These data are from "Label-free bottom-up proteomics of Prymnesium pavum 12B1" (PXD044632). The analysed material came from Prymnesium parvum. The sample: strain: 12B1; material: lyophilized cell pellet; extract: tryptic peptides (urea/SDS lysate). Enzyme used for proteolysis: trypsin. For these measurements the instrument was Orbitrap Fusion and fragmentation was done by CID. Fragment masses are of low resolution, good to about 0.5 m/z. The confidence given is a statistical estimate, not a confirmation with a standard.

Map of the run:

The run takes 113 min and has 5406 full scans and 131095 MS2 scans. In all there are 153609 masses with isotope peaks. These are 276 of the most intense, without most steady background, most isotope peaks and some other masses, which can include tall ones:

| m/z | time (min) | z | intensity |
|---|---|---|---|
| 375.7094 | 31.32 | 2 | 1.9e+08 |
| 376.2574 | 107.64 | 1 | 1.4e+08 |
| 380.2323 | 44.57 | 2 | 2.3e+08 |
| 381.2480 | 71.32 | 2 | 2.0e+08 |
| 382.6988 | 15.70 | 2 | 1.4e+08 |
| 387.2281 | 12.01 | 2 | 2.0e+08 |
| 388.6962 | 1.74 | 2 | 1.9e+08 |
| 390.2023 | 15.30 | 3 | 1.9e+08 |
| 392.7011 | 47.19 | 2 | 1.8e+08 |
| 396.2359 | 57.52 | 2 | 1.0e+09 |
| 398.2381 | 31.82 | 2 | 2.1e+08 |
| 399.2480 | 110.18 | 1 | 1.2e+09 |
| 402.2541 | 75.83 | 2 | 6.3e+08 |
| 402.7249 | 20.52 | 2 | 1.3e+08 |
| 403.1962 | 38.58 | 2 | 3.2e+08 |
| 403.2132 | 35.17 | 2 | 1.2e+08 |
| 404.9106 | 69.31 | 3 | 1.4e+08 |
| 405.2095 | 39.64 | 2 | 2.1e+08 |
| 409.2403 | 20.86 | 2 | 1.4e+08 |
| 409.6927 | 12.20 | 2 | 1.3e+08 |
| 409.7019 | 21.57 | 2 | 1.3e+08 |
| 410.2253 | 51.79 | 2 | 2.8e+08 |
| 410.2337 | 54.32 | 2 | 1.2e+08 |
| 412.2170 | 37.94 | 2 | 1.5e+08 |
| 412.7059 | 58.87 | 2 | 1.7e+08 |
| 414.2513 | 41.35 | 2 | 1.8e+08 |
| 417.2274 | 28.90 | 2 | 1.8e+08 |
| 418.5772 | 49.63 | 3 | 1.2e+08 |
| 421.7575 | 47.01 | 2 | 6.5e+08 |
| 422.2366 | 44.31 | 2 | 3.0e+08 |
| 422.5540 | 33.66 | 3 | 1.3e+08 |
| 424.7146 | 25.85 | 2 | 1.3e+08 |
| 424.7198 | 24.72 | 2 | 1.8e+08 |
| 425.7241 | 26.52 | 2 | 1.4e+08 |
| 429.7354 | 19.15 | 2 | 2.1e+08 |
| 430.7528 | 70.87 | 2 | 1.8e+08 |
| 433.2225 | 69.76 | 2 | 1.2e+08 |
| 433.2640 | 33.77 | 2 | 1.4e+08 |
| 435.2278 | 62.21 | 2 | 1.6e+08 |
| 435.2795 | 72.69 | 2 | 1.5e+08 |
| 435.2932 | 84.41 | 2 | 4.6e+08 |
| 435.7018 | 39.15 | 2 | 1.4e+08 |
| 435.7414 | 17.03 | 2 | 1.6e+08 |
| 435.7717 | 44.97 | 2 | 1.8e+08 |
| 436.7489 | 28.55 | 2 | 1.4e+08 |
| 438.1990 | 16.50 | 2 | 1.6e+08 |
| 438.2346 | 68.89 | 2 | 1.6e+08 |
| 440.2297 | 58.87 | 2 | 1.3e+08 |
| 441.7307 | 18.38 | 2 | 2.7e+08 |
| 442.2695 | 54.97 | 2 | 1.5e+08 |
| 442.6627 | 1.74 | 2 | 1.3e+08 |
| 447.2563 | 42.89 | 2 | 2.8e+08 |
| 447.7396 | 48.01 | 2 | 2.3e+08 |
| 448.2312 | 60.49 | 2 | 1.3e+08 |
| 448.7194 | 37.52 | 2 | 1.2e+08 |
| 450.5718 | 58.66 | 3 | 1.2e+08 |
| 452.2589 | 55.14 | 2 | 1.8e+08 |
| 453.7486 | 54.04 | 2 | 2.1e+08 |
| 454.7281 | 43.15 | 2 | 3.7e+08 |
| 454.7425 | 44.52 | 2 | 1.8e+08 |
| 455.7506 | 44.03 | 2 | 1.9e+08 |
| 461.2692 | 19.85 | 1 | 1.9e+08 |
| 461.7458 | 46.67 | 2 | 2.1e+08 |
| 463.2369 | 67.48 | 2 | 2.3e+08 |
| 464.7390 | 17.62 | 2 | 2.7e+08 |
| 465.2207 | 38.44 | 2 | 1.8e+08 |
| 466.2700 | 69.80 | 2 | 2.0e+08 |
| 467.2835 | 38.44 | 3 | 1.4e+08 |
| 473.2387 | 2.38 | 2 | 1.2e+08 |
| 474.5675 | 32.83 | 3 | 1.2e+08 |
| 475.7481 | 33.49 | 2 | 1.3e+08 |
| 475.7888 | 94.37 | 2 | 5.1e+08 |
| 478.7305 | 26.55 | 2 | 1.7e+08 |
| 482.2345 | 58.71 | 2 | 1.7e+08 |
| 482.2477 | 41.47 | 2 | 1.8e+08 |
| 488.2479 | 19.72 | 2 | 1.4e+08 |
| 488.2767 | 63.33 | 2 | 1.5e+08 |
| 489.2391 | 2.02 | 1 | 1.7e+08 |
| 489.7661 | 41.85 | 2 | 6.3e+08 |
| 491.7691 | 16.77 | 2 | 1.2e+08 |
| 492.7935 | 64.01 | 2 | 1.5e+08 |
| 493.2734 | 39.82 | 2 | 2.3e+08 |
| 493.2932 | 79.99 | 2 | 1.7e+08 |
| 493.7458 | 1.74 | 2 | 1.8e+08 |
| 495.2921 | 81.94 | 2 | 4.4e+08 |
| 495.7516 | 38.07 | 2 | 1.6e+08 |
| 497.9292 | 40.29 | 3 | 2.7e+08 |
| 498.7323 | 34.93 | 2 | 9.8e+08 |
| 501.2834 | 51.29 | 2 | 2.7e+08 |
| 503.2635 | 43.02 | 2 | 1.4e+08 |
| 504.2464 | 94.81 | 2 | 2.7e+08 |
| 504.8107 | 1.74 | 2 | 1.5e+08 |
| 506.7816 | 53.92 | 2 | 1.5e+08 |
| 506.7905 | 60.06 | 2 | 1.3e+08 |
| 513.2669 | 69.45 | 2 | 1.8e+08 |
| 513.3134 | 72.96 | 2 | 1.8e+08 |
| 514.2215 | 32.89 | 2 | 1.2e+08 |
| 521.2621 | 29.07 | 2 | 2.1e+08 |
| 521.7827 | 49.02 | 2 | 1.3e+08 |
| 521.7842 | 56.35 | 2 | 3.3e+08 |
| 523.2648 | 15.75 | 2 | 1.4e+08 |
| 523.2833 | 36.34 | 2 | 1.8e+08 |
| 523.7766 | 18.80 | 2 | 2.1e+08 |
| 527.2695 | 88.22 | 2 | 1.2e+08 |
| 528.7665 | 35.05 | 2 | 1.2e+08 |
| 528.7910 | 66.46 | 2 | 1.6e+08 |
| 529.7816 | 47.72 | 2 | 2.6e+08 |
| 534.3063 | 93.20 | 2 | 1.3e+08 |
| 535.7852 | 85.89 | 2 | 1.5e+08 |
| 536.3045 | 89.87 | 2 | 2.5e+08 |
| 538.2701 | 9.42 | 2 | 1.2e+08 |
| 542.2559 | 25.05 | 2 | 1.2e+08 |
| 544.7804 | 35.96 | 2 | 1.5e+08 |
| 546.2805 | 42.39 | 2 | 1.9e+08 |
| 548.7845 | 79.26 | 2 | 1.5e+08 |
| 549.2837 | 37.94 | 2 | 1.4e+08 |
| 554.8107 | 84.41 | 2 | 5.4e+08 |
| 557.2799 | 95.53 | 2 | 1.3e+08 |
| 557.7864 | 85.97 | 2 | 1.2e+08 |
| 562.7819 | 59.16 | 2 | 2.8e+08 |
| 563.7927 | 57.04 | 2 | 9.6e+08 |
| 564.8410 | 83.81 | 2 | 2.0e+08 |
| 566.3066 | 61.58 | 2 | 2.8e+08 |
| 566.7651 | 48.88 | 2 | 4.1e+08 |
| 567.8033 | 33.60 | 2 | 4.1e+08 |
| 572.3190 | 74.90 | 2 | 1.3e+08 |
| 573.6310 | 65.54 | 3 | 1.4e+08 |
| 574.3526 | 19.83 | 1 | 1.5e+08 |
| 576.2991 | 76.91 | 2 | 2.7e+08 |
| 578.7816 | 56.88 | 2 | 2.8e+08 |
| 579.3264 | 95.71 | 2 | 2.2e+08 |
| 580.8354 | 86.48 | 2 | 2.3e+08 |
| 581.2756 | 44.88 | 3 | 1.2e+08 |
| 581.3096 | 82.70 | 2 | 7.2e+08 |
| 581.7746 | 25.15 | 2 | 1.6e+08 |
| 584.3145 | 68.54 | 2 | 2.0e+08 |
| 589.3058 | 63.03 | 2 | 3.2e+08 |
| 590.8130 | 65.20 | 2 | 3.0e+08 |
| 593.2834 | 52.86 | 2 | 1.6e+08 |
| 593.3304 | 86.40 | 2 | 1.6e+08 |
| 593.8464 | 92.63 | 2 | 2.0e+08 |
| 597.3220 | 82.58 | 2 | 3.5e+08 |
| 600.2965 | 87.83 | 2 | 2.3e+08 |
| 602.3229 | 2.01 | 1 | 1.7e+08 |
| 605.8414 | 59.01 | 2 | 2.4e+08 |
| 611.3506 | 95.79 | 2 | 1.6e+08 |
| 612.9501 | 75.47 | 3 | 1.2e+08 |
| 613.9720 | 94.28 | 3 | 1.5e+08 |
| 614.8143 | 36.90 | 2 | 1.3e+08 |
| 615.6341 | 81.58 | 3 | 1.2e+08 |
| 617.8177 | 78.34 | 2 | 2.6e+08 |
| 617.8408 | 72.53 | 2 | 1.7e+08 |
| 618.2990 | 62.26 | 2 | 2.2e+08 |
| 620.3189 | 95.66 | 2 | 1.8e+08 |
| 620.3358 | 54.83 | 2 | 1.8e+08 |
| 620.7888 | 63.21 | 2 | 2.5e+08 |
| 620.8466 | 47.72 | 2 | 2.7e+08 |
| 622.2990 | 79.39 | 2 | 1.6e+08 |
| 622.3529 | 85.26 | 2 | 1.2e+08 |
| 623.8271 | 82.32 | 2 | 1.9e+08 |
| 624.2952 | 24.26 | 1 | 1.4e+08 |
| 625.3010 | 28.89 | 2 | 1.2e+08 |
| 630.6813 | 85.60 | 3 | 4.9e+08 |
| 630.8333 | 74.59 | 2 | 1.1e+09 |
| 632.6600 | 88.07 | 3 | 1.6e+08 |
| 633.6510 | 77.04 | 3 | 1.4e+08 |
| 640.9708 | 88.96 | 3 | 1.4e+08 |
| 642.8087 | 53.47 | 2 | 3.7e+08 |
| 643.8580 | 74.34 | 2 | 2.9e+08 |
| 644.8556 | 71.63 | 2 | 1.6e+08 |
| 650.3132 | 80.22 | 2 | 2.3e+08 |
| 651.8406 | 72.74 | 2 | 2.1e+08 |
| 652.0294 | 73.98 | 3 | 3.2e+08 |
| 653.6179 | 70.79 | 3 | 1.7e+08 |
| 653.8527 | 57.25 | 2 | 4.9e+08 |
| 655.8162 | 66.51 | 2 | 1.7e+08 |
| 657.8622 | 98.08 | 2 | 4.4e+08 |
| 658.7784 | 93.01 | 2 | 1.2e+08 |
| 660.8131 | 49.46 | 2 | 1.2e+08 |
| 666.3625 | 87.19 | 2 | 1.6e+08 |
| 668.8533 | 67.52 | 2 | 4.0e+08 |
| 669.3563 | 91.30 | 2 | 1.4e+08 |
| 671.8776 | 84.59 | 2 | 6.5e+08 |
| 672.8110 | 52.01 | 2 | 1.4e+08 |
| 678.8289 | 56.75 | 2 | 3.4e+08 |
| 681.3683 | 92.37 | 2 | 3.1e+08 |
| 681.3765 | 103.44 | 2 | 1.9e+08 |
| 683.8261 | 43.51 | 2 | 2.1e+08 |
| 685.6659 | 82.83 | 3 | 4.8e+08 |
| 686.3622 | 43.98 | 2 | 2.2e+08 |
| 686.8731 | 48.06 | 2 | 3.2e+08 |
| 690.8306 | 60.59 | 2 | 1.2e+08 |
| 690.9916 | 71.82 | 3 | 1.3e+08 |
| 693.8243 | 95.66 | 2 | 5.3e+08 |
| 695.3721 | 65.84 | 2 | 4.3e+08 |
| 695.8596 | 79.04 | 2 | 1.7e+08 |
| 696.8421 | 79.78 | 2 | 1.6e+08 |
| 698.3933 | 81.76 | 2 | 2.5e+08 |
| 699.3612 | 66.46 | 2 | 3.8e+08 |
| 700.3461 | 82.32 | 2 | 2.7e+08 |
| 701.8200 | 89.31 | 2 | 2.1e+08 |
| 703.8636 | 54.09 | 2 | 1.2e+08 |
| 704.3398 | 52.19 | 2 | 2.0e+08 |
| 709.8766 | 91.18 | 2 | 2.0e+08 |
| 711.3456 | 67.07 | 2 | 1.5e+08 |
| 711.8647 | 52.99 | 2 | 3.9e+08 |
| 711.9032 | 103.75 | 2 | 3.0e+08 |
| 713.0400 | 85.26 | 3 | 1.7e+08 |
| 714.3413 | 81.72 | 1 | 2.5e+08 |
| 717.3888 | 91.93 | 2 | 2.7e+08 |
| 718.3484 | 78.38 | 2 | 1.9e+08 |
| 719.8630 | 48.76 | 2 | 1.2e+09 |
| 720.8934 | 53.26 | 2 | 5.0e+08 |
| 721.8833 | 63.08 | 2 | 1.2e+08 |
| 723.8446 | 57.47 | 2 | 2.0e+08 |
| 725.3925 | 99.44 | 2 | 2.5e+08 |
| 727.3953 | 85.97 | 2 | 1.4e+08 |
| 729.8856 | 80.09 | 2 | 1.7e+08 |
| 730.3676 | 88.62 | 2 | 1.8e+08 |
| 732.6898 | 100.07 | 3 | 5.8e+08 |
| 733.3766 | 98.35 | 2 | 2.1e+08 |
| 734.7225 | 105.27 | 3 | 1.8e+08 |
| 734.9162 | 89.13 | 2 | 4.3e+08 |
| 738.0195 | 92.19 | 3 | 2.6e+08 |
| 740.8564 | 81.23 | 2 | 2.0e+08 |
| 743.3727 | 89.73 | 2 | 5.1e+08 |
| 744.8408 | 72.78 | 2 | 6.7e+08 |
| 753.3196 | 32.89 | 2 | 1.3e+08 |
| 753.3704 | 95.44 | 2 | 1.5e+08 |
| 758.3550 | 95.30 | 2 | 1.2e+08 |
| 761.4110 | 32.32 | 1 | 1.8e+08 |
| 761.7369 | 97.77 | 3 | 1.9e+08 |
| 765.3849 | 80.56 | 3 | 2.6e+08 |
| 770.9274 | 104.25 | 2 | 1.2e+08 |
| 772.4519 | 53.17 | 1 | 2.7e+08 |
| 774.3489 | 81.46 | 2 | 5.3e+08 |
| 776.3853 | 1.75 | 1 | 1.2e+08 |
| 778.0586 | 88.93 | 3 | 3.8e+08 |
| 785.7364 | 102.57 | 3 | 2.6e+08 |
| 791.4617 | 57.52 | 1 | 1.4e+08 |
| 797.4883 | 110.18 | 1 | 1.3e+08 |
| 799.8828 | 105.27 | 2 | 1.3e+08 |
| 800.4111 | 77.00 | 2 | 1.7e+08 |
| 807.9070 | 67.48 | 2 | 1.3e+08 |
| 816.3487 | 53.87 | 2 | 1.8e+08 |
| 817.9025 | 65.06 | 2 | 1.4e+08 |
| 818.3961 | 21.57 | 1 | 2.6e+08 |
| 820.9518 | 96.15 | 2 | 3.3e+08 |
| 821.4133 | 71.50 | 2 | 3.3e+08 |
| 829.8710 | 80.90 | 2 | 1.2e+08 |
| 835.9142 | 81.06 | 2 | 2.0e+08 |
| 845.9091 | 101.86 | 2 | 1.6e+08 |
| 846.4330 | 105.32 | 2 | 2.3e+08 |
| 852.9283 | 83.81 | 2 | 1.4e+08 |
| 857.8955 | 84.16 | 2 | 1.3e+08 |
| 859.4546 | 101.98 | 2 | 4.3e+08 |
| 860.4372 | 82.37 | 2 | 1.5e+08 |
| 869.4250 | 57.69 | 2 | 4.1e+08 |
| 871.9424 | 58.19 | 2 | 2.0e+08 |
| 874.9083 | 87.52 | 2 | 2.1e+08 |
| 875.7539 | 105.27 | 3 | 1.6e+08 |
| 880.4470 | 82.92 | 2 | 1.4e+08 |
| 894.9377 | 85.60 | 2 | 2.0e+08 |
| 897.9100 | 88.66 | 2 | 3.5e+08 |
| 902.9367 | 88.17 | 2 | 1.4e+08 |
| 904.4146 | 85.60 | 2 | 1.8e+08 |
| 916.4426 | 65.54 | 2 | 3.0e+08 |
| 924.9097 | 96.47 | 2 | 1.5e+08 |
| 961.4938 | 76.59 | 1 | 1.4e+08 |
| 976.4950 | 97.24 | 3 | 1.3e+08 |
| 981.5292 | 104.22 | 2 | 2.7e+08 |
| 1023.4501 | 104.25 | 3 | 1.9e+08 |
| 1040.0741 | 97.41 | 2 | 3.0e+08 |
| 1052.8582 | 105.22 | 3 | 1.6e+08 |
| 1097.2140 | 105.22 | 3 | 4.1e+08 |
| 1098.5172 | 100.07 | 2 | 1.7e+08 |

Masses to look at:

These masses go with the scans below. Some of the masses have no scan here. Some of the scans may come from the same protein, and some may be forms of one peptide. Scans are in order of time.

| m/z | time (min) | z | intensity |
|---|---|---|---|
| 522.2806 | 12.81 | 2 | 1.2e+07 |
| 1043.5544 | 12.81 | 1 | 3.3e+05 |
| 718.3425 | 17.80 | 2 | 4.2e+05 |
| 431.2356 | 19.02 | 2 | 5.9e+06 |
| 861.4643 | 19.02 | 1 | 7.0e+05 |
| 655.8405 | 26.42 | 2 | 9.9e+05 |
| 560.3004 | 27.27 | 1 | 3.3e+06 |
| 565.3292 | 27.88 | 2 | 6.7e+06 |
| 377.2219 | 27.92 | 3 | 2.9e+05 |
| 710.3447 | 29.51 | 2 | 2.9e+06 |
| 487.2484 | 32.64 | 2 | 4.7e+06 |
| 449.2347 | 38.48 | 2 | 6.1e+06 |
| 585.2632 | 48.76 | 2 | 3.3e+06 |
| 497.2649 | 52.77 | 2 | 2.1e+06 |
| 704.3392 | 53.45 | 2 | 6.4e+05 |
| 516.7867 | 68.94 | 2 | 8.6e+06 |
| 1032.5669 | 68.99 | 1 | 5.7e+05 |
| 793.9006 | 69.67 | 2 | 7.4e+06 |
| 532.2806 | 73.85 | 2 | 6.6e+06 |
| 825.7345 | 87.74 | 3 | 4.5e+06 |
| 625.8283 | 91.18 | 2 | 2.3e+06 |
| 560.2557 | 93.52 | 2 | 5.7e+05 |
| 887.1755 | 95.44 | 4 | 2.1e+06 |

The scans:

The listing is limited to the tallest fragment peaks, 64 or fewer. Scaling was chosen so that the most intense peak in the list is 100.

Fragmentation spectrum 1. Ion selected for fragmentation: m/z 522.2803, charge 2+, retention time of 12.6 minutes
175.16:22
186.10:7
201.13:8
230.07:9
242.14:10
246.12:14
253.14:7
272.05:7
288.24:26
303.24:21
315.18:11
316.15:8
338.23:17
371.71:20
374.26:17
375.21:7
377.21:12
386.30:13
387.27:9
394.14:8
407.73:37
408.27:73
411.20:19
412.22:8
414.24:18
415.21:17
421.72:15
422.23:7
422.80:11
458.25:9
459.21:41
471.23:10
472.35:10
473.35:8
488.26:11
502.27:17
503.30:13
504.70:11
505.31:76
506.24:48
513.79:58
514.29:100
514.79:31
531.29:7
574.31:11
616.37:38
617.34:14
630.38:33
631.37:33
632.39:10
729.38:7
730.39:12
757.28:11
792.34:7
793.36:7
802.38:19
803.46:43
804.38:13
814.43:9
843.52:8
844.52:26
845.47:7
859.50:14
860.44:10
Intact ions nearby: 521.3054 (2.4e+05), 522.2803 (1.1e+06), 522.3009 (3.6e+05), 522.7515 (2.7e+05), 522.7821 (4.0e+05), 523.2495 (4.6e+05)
Fragment assignments: 175.16 y1, 201.13 b2, 246.12 y2, 303.24 y3, 315.18 b3, 374.26 y4, 386.30 a4, 414.24 b4, 422.23 y8^2+, 502.27 y5, 630.38 y6, 729.38 y7, 843.52 y8
Peptide: VTNVQQAGAR [99%]

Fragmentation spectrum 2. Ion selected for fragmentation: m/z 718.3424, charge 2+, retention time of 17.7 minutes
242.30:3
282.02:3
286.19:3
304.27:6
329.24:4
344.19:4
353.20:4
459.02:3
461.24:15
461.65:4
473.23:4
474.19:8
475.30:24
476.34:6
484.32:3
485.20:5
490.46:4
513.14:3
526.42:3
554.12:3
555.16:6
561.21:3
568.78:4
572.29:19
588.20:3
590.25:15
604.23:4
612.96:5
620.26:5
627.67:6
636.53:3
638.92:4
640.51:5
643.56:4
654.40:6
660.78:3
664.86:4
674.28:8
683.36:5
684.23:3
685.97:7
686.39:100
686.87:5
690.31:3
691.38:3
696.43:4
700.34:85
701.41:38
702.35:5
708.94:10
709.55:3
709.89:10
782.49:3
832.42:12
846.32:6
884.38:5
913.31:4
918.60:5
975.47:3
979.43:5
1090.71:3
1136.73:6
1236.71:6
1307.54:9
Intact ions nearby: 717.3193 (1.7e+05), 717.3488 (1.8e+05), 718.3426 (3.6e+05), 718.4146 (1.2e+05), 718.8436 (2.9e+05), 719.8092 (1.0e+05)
Fragment assignments: 286.19 y2-NH3, 329.24 b3, 461.24 y4, 572.29 y5-H2O, 590.25 y5, 604.23 b5, 654.40 y11^2+, 700.34 b6-NH3, 701.41 b6-NH3 13C, 832.42 y7, 846.32 b7, 975.47 b8, 979.43 y8, 1307.54 y11
Peptide: KAEQM[Oxidation]IEESAQR [99%]

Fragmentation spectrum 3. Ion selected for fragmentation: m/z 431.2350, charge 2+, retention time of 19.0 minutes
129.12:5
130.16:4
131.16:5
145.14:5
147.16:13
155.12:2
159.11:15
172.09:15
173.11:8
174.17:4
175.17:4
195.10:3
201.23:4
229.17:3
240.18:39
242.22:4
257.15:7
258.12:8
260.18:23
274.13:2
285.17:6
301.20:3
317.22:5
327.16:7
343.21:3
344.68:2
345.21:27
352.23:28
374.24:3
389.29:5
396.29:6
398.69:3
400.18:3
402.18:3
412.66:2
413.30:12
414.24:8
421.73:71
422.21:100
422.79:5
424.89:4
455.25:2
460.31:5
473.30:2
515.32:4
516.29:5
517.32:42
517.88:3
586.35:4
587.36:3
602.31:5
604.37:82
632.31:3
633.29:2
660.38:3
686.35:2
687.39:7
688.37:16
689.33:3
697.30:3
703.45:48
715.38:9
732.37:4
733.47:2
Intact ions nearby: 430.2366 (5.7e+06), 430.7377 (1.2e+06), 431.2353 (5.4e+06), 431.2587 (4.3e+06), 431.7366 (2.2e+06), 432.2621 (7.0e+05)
Fragment assignments: 129.12 y1-H2O, 131.16 a2, 147.16 y1, 159.11 b2, 240.18 b3-H2O, 242.22 y2-H2O, 258.12 b3, 260.18 y2, 317.22 a4, 327.16 b4-H2O, 345.21 b4, 352.23 y7^2+, 374.24 a5, 389.29 y3, 402.18 b5, 422.21 prec-H2O^2+, 455.25 b6-H2O, 460.31 y4, 473.30 b6, 517.32 y5, 586.35 y6-H2O, 602.31 b7, 604.37 y6, 686.35 y7-NH3, 697.30 b8-H2O, 703.45 y7, 715.38 b8
Peptide: GTVSGAEIK [99%]

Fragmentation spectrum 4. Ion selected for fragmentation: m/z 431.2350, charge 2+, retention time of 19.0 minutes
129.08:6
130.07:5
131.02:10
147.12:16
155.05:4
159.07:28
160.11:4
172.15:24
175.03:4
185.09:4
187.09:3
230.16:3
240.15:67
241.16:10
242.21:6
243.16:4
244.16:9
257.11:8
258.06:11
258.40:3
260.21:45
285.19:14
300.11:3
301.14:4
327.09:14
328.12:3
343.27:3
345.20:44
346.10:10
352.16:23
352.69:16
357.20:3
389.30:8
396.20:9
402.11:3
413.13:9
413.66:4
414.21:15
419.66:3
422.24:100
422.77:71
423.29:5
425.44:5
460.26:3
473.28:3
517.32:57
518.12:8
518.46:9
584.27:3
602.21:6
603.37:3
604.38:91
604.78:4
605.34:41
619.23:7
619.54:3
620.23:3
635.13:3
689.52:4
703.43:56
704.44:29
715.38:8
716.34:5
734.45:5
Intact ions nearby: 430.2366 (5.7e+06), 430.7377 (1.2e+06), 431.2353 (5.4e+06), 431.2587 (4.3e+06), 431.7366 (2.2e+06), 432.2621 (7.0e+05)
Same precursor as scan 3 and at about the same time. Shared peaks include that scan's y1, y2, y3, y4, y5, y6, y7 and y7^2+.
Fragment assignments: 129.08 y1-H2O, 131.02 a2, 147.12 y1, 159.07 b2, 230.16 a3, 240.15 b3-H2O, 258.06 b3, 260.21 y2, 327.09 b4-H2O, 345.20 b4, 352.16 y7^2+, 389.30 y3, 422.24 prec-H2O^2+, 460.26 y4, 473.28 b6, 517.32 y5, 518.12 y5 13C, 584.27 b7-H2O, 602.21 b7, 603.37 b7 13C, 604.38 y6, 703.43 y7, 704.44 y7 13C, 715.38 b8, 716.34 b8 13C
Peptide: GTVSGAEIK [99%]

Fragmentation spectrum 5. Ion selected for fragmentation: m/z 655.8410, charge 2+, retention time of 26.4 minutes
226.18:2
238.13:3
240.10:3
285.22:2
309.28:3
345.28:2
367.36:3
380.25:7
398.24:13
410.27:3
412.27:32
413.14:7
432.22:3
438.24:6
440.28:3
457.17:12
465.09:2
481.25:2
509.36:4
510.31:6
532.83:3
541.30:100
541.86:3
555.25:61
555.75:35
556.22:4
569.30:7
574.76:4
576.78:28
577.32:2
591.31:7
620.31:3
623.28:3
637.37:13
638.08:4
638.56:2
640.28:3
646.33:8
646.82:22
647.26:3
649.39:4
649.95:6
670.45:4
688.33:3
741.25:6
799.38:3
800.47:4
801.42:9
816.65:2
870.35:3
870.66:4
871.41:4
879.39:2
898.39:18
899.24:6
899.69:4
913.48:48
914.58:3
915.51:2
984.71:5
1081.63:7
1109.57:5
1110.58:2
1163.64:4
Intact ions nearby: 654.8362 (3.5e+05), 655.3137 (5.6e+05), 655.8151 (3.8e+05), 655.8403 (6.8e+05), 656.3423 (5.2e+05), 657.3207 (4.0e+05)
Fragment assignments: 309.28 b4-H2O, 345.28 y3, 380.25 b5-H2O, 398.24 b5, 432.22 y4, 457.17 y8^2+, 541.30 y10^2+, 576.78 y11^2+, 623.28 b7, 646.82 prec-H2O^2+, 670.45 y6-H2O, 688.33 y6, 799.38 y7-NH3, 879.39 b9, 913.48 y8, 914.58 y8 13C, 1081.63 y10
Peptide: ASAPAPQQQSGLR [99%]

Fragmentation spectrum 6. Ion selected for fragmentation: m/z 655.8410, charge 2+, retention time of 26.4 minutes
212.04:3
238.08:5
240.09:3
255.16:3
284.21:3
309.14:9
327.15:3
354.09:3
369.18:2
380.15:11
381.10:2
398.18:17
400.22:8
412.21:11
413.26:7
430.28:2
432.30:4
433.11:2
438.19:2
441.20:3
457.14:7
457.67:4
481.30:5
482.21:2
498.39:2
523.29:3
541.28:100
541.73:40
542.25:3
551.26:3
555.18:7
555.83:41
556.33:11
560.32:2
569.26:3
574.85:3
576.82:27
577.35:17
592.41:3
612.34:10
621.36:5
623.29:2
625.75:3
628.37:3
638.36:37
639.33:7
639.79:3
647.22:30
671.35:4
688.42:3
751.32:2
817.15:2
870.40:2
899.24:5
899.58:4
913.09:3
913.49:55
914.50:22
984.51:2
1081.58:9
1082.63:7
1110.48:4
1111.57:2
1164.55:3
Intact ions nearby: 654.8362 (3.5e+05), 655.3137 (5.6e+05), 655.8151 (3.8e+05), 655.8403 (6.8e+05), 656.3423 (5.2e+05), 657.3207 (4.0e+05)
The same precursor as scan 5 and at about the same time. The peaks in common include that scan's b5, b7, y4, y6, y8, y10, y10^2+ and y11^2+.
Fragment assignments: 212.04 b3-H2O, 309.14 b4-H2O, 380.15 b5-H2O, 381.10 b5-H2O 13C, 398.18 b5, 432.30 y4, 541.28 y10^2+, 560.32 y5, 576.82 y11^2+, 623.29 b7, 671.35 y6-NH3, 688.42 y6, 751.32 b8, 913.49 y8, 914.50 y8 13C, 984.51 y9, 1081.58 y10, 1082.63 y10 13C
Peptide: ASAPAPQQQSGLR [99%]

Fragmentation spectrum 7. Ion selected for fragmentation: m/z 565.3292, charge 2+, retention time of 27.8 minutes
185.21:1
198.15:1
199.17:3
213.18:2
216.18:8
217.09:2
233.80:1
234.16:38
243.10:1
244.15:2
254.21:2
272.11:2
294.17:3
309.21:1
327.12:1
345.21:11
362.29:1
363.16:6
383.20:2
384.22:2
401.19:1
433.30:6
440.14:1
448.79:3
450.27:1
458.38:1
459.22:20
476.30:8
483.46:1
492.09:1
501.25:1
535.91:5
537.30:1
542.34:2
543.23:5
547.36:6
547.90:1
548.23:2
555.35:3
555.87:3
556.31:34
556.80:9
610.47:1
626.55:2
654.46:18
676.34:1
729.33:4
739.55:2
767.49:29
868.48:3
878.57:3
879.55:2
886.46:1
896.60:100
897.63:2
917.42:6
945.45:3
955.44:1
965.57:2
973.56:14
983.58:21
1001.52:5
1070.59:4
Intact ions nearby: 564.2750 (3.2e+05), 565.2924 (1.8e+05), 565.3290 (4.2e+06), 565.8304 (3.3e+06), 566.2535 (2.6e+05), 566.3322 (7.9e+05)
Fragment assignments: 216.18 y2-H2O, 234.16 y2, 345.21 y3-H2O, 363.16 y3, 448.79 b8^2+, 459.22 y4-NH3, 476.30 y4, 555.35 b5, 556.31 prec-H2O^2+, 654.46 b6, 739.55 a7, 767.49 b7, 868.48 a8, 878.57 b8-H2O, 896.60 b8, 897.63 b8 13C, 965.57 b9-H2O, 973.56 y9, 983.58 b9
Peptide: RPVTTVLESK [99%]

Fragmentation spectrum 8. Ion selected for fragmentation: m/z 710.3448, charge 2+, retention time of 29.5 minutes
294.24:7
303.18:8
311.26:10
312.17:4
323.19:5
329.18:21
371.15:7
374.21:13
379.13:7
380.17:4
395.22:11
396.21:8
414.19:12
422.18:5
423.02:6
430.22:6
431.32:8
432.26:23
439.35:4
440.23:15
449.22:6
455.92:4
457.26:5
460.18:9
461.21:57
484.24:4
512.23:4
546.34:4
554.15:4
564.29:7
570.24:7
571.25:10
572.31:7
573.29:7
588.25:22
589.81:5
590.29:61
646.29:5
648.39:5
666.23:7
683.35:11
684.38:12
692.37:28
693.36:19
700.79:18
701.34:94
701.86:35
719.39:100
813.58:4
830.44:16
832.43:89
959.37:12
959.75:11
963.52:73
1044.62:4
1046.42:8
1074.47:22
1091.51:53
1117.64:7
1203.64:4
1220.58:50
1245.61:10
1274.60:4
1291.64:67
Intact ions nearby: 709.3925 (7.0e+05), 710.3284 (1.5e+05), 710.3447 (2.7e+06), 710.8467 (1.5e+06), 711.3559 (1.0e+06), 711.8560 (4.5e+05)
Against scan 2, the neutral mass is about 16.00 Da lighter. Recurring here: scan 2's b3, y4, y5 and y7. Moved by the same mass: that scan's b5 to 588.25, b7 to 830.44, b8 to 959.37, y8 to 963.52, y11 to 1291.64.
Fragment assignments: 303.18 y2, 311.26 b3-H2O, 329.18 b3, 374.21 y3, 439.35 b4-H2O, 440.23 b4-NH3, 457.26 b4, 461.21 y4, 546.34 y9^2+, 570.24 b5-H2O, 571.25 b5-NH3, 588.25 b5, 590.29 y5, 646.29 y11^2+, 683.35 b6-H2O, 684.38 b6-NH3, 719.39 y6, 830.44 b7, 832.43 y7, 959.37 b8, 963.52 y8, 1046.42 b9, 1074.47 y9-NH3, 1091.51 y9, 1117.64 b10, 1203.64 y10-NH3, 1220.58 y10, 1245.61 b11, 1274.60 y11-NH3, 1291.64 y11
Peptide: KAEQMIEESAQR [99%]

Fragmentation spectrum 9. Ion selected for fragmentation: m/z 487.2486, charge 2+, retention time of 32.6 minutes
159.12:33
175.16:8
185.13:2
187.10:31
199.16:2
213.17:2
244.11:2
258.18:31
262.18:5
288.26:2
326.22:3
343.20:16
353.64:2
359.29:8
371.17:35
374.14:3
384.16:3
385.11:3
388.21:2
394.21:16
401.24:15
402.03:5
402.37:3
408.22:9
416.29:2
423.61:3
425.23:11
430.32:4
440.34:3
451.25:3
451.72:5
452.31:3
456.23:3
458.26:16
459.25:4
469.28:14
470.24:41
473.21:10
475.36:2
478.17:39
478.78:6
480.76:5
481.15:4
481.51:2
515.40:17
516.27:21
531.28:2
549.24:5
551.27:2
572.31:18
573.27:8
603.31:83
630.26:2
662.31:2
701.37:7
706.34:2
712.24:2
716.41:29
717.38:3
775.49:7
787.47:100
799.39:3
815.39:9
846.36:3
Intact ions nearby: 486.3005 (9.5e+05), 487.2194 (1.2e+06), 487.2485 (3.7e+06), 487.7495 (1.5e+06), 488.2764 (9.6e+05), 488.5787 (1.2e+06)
Fragment assignments: 159.12 a2, 175.16 y1, 187.10 b2, 258.18 b3, 371.17 b4, 394.21 y7^2+, 401.24 y3, 430.32 a5, 440.34 b5-H2O, 458.26 b5, 459.25 b5 13C, 478.17 prec-H2O^2+, 516.27 y4, 603.31 y5, 716.41 y6, 717.38 y6 13C, 787.47 y7, 799.39 b8
Peptide: SVAISDPER [99%]

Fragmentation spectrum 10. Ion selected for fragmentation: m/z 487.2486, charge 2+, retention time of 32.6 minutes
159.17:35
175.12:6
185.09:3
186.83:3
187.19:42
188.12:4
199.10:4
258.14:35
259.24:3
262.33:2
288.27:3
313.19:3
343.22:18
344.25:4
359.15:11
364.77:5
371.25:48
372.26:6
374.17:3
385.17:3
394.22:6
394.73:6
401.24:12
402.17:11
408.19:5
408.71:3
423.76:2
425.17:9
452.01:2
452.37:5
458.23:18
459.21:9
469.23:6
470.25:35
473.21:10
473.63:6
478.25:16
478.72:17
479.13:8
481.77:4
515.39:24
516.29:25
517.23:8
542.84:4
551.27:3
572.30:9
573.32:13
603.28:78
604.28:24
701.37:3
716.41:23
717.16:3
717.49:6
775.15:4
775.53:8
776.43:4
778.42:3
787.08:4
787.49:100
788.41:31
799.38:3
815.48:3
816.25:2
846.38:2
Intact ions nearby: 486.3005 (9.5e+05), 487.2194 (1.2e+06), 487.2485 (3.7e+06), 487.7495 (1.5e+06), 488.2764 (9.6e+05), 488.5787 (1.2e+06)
The same precursor as scan 9 and at about the same time. Shared peaks include that scan's b8, y1, y3, y4, y5, y6, y7 and y7^2+.
Fragment assignments: 159.17 a2, 175.12 y1, 187.19 b2, 258.14 b3, 343.22 a4, 371.25 b4, 372.26 b4 13C, 394.22 y7^2+, 401.24 y3, 458.23 b5, 478.25 prec-H2O^2+, 516.29 y4, 517.23 y4 13C, 573.32 b6, 603.28 y5, 604.28 y5 13C, 716.41 y6, 787.49 y7, 788.41 y7 13C, 799.38 b8
Peptide: SVAISDPER [99%]

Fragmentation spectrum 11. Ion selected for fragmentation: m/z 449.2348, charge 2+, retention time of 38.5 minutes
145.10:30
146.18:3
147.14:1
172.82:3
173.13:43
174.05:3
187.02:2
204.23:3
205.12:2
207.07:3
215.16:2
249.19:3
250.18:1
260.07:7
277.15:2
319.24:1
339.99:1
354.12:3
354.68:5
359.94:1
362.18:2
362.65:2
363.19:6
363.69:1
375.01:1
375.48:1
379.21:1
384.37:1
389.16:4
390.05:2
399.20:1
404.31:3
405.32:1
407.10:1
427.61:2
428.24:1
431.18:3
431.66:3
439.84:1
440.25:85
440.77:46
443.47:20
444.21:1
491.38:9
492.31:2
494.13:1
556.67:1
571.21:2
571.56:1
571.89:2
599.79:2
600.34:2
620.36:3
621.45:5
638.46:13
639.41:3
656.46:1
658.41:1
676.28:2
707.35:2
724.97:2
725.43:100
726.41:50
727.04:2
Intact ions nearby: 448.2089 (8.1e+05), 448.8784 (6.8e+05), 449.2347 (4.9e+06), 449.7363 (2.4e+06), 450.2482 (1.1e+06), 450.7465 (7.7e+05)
Fragment assignments: 145.10 a2, 173.13 b2, 204.23 y2, 260.07 b3, 389.16 b4-H2O, 404.31 y4, 440.25 prec-H2O^2+, 491.38 y5, 492.31 y5 13C, 620.36 y6-H2O, 621.45 y6-NH3, 638.46 y6, 639.41 y6 13C, 676.28 b7-H2O, 725.43 y7, 726.41 y7 13C
Peptide: TASFSSIGK [99%]

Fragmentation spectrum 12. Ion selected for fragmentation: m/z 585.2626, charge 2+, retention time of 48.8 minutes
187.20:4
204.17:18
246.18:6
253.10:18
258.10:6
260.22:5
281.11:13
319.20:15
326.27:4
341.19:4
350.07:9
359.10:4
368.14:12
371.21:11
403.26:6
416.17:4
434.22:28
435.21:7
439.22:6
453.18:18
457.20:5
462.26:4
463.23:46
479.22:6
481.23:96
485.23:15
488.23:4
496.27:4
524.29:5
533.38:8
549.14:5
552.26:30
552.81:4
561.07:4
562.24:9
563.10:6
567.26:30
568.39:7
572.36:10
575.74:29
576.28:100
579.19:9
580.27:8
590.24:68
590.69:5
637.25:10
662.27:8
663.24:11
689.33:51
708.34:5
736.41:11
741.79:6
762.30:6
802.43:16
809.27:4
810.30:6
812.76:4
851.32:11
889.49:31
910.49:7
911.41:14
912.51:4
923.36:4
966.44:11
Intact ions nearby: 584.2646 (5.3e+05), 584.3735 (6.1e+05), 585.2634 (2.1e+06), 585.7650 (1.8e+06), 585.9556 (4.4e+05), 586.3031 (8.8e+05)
Fragment assignments: 187.20 y2-NH3, 204.17 y2, 253.10 a2, 281.11 b2, 319.20 y3, 350.07 b3-H2O, 368.14 b3, 416.17 y4-H2O, 434.22 y4, 435.21 y4 13C, 453.18 a4, 463.23 b4-H2O, 481.23 b4, 533.38 y5, 552.26 a5, 562.24 b5-H2O, 572.36 y6-H2O, 576.28 prec-H2O^2+, 580.27 b5, 590.24 y6, 637.25 b6, 689.33 y7, 708.34 a7, 736.41 b7, 802.43 y8, 851.32 b8, 889.49 y9, 966.44 b9
Peptide: C[Pyro-carbamidomethyl]HSLVGVDDGK [75%]; alternatively anything else [25%]

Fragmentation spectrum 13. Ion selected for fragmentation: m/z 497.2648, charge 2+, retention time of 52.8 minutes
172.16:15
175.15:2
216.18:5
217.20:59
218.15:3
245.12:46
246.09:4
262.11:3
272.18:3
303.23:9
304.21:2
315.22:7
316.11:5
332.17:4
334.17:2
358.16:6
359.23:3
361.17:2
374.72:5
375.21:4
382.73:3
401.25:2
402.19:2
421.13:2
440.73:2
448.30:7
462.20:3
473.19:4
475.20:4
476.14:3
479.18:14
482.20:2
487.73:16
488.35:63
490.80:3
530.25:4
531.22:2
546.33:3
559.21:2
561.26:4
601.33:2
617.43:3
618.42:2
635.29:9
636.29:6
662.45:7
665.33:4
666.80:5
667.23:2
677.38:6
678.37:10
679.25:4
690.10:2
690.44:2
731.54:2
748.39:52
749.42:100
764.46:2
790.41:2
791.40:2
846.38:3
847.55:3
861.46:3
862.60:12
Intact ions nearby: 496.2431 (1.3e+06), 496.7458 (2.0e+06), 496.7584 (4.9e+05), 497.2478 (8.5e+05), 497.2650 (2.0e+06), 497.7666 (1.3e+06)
Fragment assignments: 217.20 a2, 245.12 b2, 262.11 y2, 332.17 b3, 361.17 y3, 448.30 y4, 488.35 prec-H2O^2+, 546.33 b5, 561.26 y5, 662.45 y6, 749.42 y7, 847.55 b8, 862.60 y8
Peptide: MLSTLSVDK [99%]

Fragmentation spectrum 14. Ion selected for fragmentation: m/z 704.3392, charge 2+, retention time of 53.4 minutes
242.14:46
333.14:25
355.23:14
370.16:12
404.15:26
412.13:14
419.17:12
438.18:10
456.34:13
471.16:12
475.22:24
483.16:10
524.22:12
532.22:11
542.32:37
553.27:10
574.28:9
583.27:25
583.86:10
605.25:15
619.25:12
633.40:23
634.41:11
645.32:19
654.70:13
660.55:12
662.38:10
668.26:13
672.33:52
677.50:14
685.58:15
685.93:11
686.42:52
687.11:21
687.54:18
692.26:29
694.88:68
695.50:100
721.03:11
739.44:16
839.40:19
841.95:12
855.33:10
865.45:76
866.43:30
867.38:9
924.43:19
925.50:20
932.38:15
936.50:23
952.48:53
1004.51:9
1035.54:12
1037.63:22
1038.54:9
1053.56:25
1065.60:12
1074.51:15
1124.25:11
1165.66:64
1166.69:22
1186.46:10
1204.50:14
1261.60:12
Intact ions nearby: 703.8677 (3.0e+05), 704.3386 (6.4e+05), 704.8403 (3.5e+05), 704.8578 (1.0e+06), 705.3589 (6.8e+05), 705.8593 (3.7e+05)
Fragment assignments: 419.17 y5, 438.18 b5-H2O, 456.34 b5, 605.25 y7, 692.26 y8, 695.50 prec-H2O^2+, 839.40 y9, 952.48 y10, 1065.60 y11, 1204.50 b13, 1261.60 b14
Peptide: SPASLIM[Oxidation]SGESGAGK [99%]

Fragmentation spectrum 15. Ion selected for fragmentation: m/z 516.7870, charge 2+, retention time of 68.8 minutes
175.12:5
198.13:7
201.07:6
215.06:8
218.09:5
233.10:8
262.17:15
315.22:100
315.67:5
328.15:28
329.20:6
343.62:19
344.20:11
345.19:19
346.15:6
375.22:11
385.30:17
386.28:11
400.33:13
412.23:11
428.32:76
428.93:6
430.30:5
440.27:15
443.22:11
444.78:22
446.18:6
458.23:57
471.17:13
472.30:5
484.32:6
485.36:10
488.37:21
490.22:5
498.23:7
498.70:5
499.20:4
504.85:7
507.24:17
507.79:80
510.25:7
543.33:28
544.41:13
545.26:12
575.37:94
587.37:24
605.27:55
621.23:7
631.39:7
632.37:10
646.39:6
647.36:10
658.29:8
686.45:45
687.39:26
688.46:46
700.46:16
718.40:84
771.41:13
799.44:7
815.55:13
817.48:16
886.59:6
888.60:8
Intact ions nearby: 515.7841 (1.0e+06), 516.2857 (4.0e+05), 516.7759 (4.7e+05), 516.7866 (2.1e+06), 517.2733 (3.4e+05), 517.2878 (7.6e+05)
Fragment assignments: 198.13 b3-H2O, 201.07 y2-NH3, 218.09 y2, 315.22 y3, 345.19 b4, 428.32 y4, 430.30 a5, 440.27 b5-H2O, 444.78 y8^2+, 458.23 b5, 488.37 y9^2+, 507.79 prec-H2O^2+, 575.37 y5, 587.37 b6-H2O, 605.27 b6, 688.46 y6, 700.46 b7-H2O, 718.40 b7, 799.44 y7-H2O, 815.55 b8, 817.48 y7, 886.59 b9, 888.60 y8
Peptide: GSAELFLPAK [99%]

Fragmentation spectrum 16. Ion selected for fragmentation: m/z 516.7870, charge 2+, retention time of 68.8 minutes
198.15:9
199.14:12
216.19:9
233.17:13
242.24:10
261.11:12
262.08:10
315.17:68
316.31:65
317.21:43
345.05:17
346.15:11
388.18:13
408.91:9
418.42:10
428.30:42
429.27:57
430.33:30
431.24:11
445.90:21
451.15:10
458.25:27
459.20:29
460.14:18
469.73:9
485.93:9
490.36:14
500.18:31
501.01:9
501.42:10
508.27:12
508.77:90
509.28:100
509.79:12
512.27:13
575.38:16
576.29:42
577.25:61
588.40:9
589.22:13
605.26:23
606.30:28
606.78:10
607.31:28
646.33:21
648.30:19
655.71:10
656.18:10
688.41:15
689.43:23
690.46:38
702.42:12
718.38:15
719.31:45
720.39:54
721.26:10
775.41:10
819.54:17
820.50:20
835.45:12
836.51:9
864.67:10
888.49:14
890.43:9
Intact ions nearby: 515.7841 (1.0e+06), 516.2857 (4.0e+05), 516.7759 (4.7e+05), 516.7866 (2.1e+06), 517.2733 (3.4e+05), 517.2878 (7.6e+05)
The same precursor as scan 15 and at about the same time. The peaks in common include that scan's b5, b6, b7, y3, y4, y5, y6 and y8.
Fragment assignments: 198.15 b3-H2O, 216.19 b3, 315.17 y3, 345.05 b4, 428.30 y4, 458.25 b5, 508.77 prec-NH3^2+, 575.38 y5, 605.26 b6, 688.41 y6, 718.38 b7, 888.49 y8
Peptide: GSAELFLPAK [90%]

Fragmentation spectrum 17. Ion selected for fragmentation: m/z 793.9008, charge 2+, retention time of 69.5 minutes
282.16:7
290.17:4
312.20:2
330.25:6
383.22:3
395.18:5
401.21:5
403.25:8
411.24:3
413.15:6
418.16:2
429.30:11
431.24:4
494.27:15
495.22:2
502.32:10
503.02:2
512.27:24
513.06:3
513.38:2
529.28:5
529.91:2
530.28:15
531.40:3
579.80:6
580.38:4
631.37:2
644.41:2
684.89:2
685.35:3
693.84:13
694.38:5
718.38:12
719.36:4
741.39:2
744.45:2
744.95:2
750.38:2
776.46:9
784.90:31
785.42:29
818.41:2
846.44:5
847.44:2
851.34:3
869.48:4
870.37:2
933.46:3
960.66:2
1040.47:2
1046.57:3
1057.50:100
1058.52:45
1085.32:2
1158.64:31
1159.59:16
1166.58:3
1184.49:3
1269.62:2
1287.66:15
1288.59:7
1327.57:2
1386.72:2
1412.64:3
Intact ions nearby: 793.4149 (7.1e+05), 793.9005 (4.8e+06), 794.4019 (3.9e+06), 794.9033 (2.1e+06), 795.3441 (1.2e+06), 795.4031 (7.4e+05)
Fragment assignments: 282.16 b3-H2O, 290.17 y2, 395.18 y7^2+, 401.21 a4, 403.25 y3, 411.24 b4-H2O, 429.30 b4, 502.32 y4, 512.27 b5-H2O, 529.28 y10^2+, 530.28 b5, 531.40 b5 13C, 579.80 y11^2+, 631.37 y5, 693.84 y13^2+, 718.38 y6, 719.36 y6 13C, 741.39 b7, 784.90 prec-H2O^2+, 846.44 y8, 847.44 y8 13C, 851.34 b9-H2O, 869.48 b9, 870.37 b9 13C, 1040.47 y10-NH3, 1057.50 y10, 1058.52 y10 13C, 1158.64 y11, 1159.59 y11 13C, 1166.58 b12-H2O, 1184.49 b12, 1269.62 y12-H2O, 1287.66 y12, 1288.59 y12 13C, 1386.72 y13, 1412.64 b14
Peptide: VTVETPNGASEVLDR [99%]

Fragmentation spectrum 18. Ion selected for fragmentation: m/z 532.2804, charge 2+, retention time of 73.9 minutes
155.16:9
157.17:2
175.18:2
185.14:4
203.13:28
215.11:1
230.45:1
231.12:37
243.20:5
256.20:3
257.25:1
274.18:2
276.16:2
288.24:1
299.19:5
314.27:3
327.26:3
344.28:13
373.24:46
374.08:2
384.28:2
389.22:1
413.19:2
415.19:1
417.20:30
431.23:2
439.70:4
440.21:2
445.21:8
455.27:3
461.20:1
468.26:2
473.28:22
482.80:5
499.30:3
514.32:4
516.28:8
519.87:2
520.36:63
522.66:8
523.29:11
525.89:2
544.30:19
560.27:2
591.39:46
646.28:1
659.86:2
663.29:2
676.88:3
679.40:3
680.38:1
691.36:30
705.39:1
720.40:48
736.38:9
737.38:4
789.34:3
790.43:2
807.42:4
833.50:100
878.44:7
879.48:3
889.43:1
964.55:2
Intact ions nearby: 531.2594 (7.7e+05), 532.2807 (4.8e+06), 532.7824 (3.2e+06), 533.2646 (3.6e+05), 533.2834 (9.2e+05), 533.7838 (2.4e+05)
Fragment assignments: 175.18 y1, 203.13 a2, 231.12 b2, 276.16 y2, 344.28 b3, 373.24 y3, 374.08 y3 13C, 417.20 y7^2+, 455.27 b4-H2O, 473.28 b4, 482.80 y8^2+, 516.28 a5, 520.36 y4, 523.29 prec-H2O^2+, 544.30 b5, 591.39 y5, 691.36 b6, 720.40 y6, 833.50 y7, 889.43 b8, 964.55 y8
Peptide: VMLEAFPTR [99%]

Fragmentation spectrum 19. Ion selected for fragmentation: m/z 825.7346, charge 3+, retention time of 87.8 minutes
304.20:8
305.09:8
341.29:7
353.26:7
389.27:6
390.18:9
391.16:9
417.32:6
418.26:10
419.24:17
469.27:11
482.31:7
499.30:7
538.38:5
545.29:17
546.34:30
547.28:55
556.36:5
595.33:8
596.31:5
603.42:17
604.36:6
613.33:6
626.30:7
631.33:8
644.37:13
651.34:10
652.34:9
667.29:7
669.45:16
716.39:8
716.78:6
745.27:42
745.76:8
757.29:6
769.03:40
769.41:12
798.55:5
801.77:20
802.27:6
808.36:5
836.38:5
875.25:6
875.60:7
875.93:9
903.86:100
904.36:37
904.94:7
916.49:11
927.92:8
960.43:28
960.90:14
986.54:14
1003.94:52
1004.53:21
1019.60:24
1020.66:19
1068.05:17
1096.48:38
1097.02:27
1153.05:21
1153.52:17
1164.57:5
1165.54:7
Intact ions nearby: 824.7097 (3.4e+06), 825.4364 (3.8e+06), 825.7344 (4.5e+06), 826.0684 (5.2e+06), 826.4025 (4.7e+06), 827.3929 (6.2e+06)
Fragment assignments: 341.29 b4, 469.27 b5, 538.38 b6-H2O, 556.36 b6, 651.34 b7-H2O, 667.29 y6, 669.45 b7, 745.27 y13^2+, 769.03 y21^3+, 801.77 y14^2+, 875.60 y15^2+, 903.86 y16^2+, 960.43 y17^2+, 986.54 b10, 1003.94 y18^2+, 1068.05 y19^2+, 1096.48 y20^2+, 1153.05 y21^2+, 1164.57 y10
Peptide: AVLGQSLGFIPVEHC[Carbamidomethyl]AESSQSMK [99%]

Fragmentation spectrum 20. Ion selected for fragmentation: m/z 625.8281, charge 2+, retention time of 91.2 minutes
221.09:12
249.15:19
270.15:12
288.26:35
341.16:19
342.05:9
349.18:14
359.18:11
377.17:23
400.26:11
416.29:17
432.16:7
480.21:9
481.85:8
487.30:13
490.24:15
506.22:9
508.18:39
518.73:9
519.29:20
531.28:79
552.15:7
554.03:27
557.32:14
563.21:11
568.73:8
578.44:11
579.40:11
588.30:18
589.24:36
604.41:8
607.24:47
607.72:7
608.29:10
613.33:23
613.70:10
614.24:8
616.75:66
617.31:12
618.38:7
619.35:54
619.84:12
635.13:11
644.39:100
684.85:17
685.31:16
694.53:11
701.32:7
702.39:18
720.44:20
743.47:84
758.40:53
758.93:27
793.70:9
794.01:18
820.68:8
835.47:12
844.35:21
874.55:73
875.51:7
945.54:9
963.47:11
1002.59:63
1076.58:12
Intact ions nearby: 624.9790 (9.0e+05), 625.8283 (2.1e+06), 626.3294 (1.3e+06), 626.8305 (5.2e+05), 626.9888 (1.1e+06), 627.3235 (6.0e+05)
Fragment assignments: 221.09 a2, 249.15 b2, 270.15 y2-H2O, 288.26 y2, 349.18 a4, 359.18 b4-H2O, 377.17 b4, 416.29 y3, 480.21 a5, 490.24 b5-H2O, 508.18 b5, 531.28 y4, 589.24 b6-H2O, 607.24 b6, 616.75 prec-H2O^2+, 644.39 y5, 702.39 b7-H2O, 720.44 b7, 743.47 y6, 835.47 b8, 874.55 y7, 875.51 y7 13C, 945.54 y8, 963.47 b9, 1002.59 y9, 1076.58 b10
Peptide: FTGAMVLDQLR [99%]

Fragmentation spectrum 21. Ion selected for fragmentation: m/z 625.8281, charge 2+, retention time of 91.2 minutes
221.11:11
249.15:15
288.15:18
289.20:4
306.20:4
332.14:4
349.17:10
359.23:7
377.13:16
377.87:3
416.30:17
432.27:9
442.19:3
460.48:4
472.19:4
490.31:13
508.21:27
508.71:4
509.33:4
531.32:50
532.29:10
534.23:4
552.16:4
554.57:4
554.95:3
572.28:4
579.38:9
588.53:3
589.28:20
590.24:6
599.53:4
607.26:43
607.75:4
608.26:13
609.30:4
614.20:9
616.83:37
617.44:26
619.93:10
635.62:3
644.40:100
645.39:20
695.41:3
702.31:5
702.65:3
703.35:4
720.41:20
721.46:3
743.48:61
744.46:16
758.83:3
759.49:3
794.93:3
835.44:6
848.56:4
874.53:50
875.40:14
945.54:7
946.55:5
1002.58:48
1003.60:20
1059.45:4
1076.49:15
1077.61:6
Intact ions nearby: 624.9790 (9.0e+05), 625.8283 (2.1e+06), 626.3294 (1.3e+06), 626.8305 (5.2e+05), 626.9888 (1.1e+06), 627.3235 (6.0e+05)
The same precursor as scan 20 and at about the same time. Recurring here: that scan's b8, b10, y3, y4, y5, y6, y7 and y9.
Fragment assignments: 221.11 a2, 249.15 b2, 288.15 b3-H2O or y2, 306.20 b3, 349.17 a4, 359.23 b4-H2O, 377.13 b4, 416.30 y3, 490.31 b5-H2O, 508.21 b5, 531.32 y4, 532.29 y4 13C, 589.28 b6-H2O, 590.24 b6-H2O 13C, 607.26 b6, 616.83 prec-H2O^2+, 644.40 y5, 645.39 y5 13C, 702.31 b7-H2O, 720.41 b7, 721.46 b7 13C, 743.48 y6, 744.46 y6 13C, 835.44 b8, 874.53 y7, 875.40 y7 13C, 1002.58 y9, 1003.60 y9 13C, 1059.45 b10-NH3, 1076.49 b10, 1077.61 b10 13C
Peptide: FTGAMVLDQLR [99%]

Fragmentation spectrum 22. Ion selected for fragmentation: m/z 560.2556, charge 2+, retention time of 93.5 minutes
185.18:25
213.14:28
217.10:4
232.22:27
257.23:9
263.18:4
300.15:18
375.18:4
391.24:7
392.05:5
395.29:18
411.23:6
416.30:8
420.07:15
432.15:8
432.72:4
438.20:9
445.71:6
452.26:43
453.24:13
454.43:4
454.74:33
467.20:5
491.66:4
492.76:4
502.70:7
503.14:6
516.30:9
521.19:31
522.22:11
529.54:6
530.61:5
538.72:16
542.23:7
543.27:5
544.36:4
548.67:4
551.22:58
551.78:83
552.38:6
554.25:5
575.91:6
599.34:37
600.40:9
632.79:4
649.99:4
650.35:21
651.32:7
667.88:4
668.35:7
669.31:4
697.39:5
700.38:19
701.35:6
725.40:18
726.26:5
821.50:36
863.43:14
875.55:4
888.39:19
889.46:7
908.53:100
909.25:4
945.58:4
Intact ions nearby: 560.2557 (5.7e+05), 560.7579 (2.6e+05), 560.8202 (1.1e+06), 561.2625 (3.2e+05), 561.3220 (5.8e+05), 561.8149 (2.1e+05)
Fragment assignments: none made
Peptide: no confident match

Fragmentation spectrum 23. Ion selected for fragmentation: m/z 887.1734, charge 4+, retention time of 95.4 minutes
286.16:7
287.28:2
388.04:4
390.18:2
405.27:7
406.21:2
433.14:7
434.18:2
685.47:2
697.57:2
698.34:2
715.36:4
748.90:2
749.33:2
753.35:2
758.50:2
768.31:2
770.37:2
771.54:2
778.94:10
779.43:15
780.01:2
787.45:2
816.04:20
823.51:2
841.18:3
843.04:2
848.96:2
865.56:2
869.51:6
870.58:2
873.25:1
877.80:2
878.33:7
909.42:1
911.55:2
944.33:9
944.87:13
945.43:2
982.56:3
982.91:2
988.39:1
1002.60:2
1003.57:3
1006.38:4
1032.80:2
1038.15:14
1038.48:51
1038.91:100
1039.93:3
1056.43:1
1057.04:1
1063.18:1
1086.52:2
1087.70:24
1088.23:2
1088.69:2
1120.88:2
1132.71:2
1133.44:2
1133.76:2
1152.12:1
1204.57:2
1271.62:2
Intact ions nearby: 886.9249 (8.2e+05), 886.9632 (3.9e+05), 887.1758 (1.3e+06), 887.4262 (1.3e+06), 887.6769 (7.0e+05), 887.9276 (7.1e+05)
Fragment assignments: 286.16 b3, 405.27 a4, 433.14 b4, 434.18 b4 13C, 698.34 b7-NH3, 715.36 b7, 944.87 y25^3+, 982.56 y26^3+, 1006.38 y27^3+, 1038.91 y28^3+, 1087.70 y29^3+, 1120.88 y30^3+
Peptide: ADVFPANPTGTTAPDHC[Carbamidomethyl]ALIHLN[Deamidated]EPC[Carbamidomethyl]ILENTR [35%]; alternatively ADVFPANPTGTTAPDHC[Carbamidomethyl]ALIHLNEPC[Carbamidomethyl]ILENTR at M+1 [30%]; alternatively ADVFPANPTGTTAPDHC[Carbamidomethyl]ALIHLNEPC[Carbamidomethyl]ILEN[Deamidated]TR [15%]; alternatively anything else [20%]
Deamidation and a 13C precursor both add about 1 Da.

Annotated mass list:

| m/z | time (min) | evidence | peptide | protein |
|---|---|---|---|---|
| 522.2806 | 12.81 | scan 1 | VTNVQQAGAR | Calmodulin (A0AB34JJV4) |
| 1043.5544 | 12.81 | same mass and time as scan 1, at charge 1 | VTNVQQAGAR | Calmodulin (A0AB34JJV4) |
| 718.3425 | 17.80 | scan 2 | KAEQM[Oxidation]IEESAQR | Calmodulin (A0AB34JJV4) |
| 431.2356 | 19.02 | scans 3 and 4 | GTVSGAEIK | Calmodulin (A0AB34JJV4) |
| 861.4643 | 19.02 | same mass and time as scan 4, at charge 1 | GTVSGAEIK | Calmodulin (A0AB34JJV4) |
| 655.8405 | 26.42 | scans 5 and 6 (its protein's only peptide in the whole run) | ASAPAPQQQSGLR | MARVEL domain-containing protein (A0AB34JDC9) (rests on one peptide) |
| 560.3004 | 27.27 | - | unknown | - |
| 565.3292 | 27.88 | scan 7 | RPVTTVLESK | Calmodulin (A0AB34JJV4) |
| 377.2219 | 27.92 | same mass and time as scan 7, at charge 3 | RPVTTVLESK | Calmodulin (A0AB34JJV4) |
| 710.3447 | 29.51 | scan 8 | KAEQMIEESAQR | Calmodulin (A0AB34JJV4) |
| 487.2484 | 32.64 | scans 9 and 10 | SVAISDPER | Calmodulin (A0AB34JJV4) |
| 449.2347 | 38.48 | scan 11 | TASFSSIGK | Calmodulin (A0AB34JJV4) |
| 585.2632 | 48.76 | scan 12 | C[Pyro-carbamidomethyl]HSLVGVDDGK (uncertain) | Calmodulin (A0AB34JJV4), if the peptide is right |
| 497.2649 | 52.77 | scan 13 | MLSTLSVDK | Calmodulin (A0AB34JJV4) |
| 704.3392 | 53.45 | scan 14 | SPASLIM[Oxidation]SGESGAGK | Calmodulin (A0AB34JJV4) |
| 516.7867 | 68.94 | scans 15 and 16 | GSAELFLPAK | Calmodulin (A0AB34JJV4) |
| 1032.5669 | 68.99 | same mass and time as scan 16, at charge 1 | GSAELFLPAK | Calmodulin (A0AB34JJV4) |
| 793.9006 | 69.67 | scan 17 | VTVETPNGASEVLDR | Calmodulin (A0AB34JJV4) |
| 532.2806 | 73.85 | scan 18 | VMLEAFPTR | Calmodulin (A0AB34JJV4) |
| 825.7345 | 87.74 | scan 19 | AVLGQSLGFIPVEHC[Carbamidomethyl]AESSQSMK | Calmodulin (A0AB34JJV4) |
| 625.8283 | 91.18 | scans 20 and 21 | FTGAMVLDQLR | Calmodulin (A0AB34JJV4) |
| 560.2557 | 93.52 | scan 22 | unknown | - |
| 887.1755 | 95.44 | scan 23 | ADVFPANPTGTTAPDHC[Carbamidomethyl]ALIHLN[Deamidated]EPC[Carbamidomethyl]ILENTR (only a guess) | Calmodulin (A0AB34JJV4), if the peptide is right |

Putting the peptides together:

- Scans 1, 2, 3, 4, 7, 8, 9, 10, 11, 13, 14, 15, 16, 17, 18, 19, 20 and 21: 13 peptides of Calmodulin (AB1Y20_022751, A0AB34JJV4). These scans cover residues 68-102, 202-216, 283-291, 300-308, 328-336, 677-685, 720-730, 740-748, 964-975, 1140-1149 and 1285-1307 of its 1780 residues. Scans 12 and 23 may belong here too.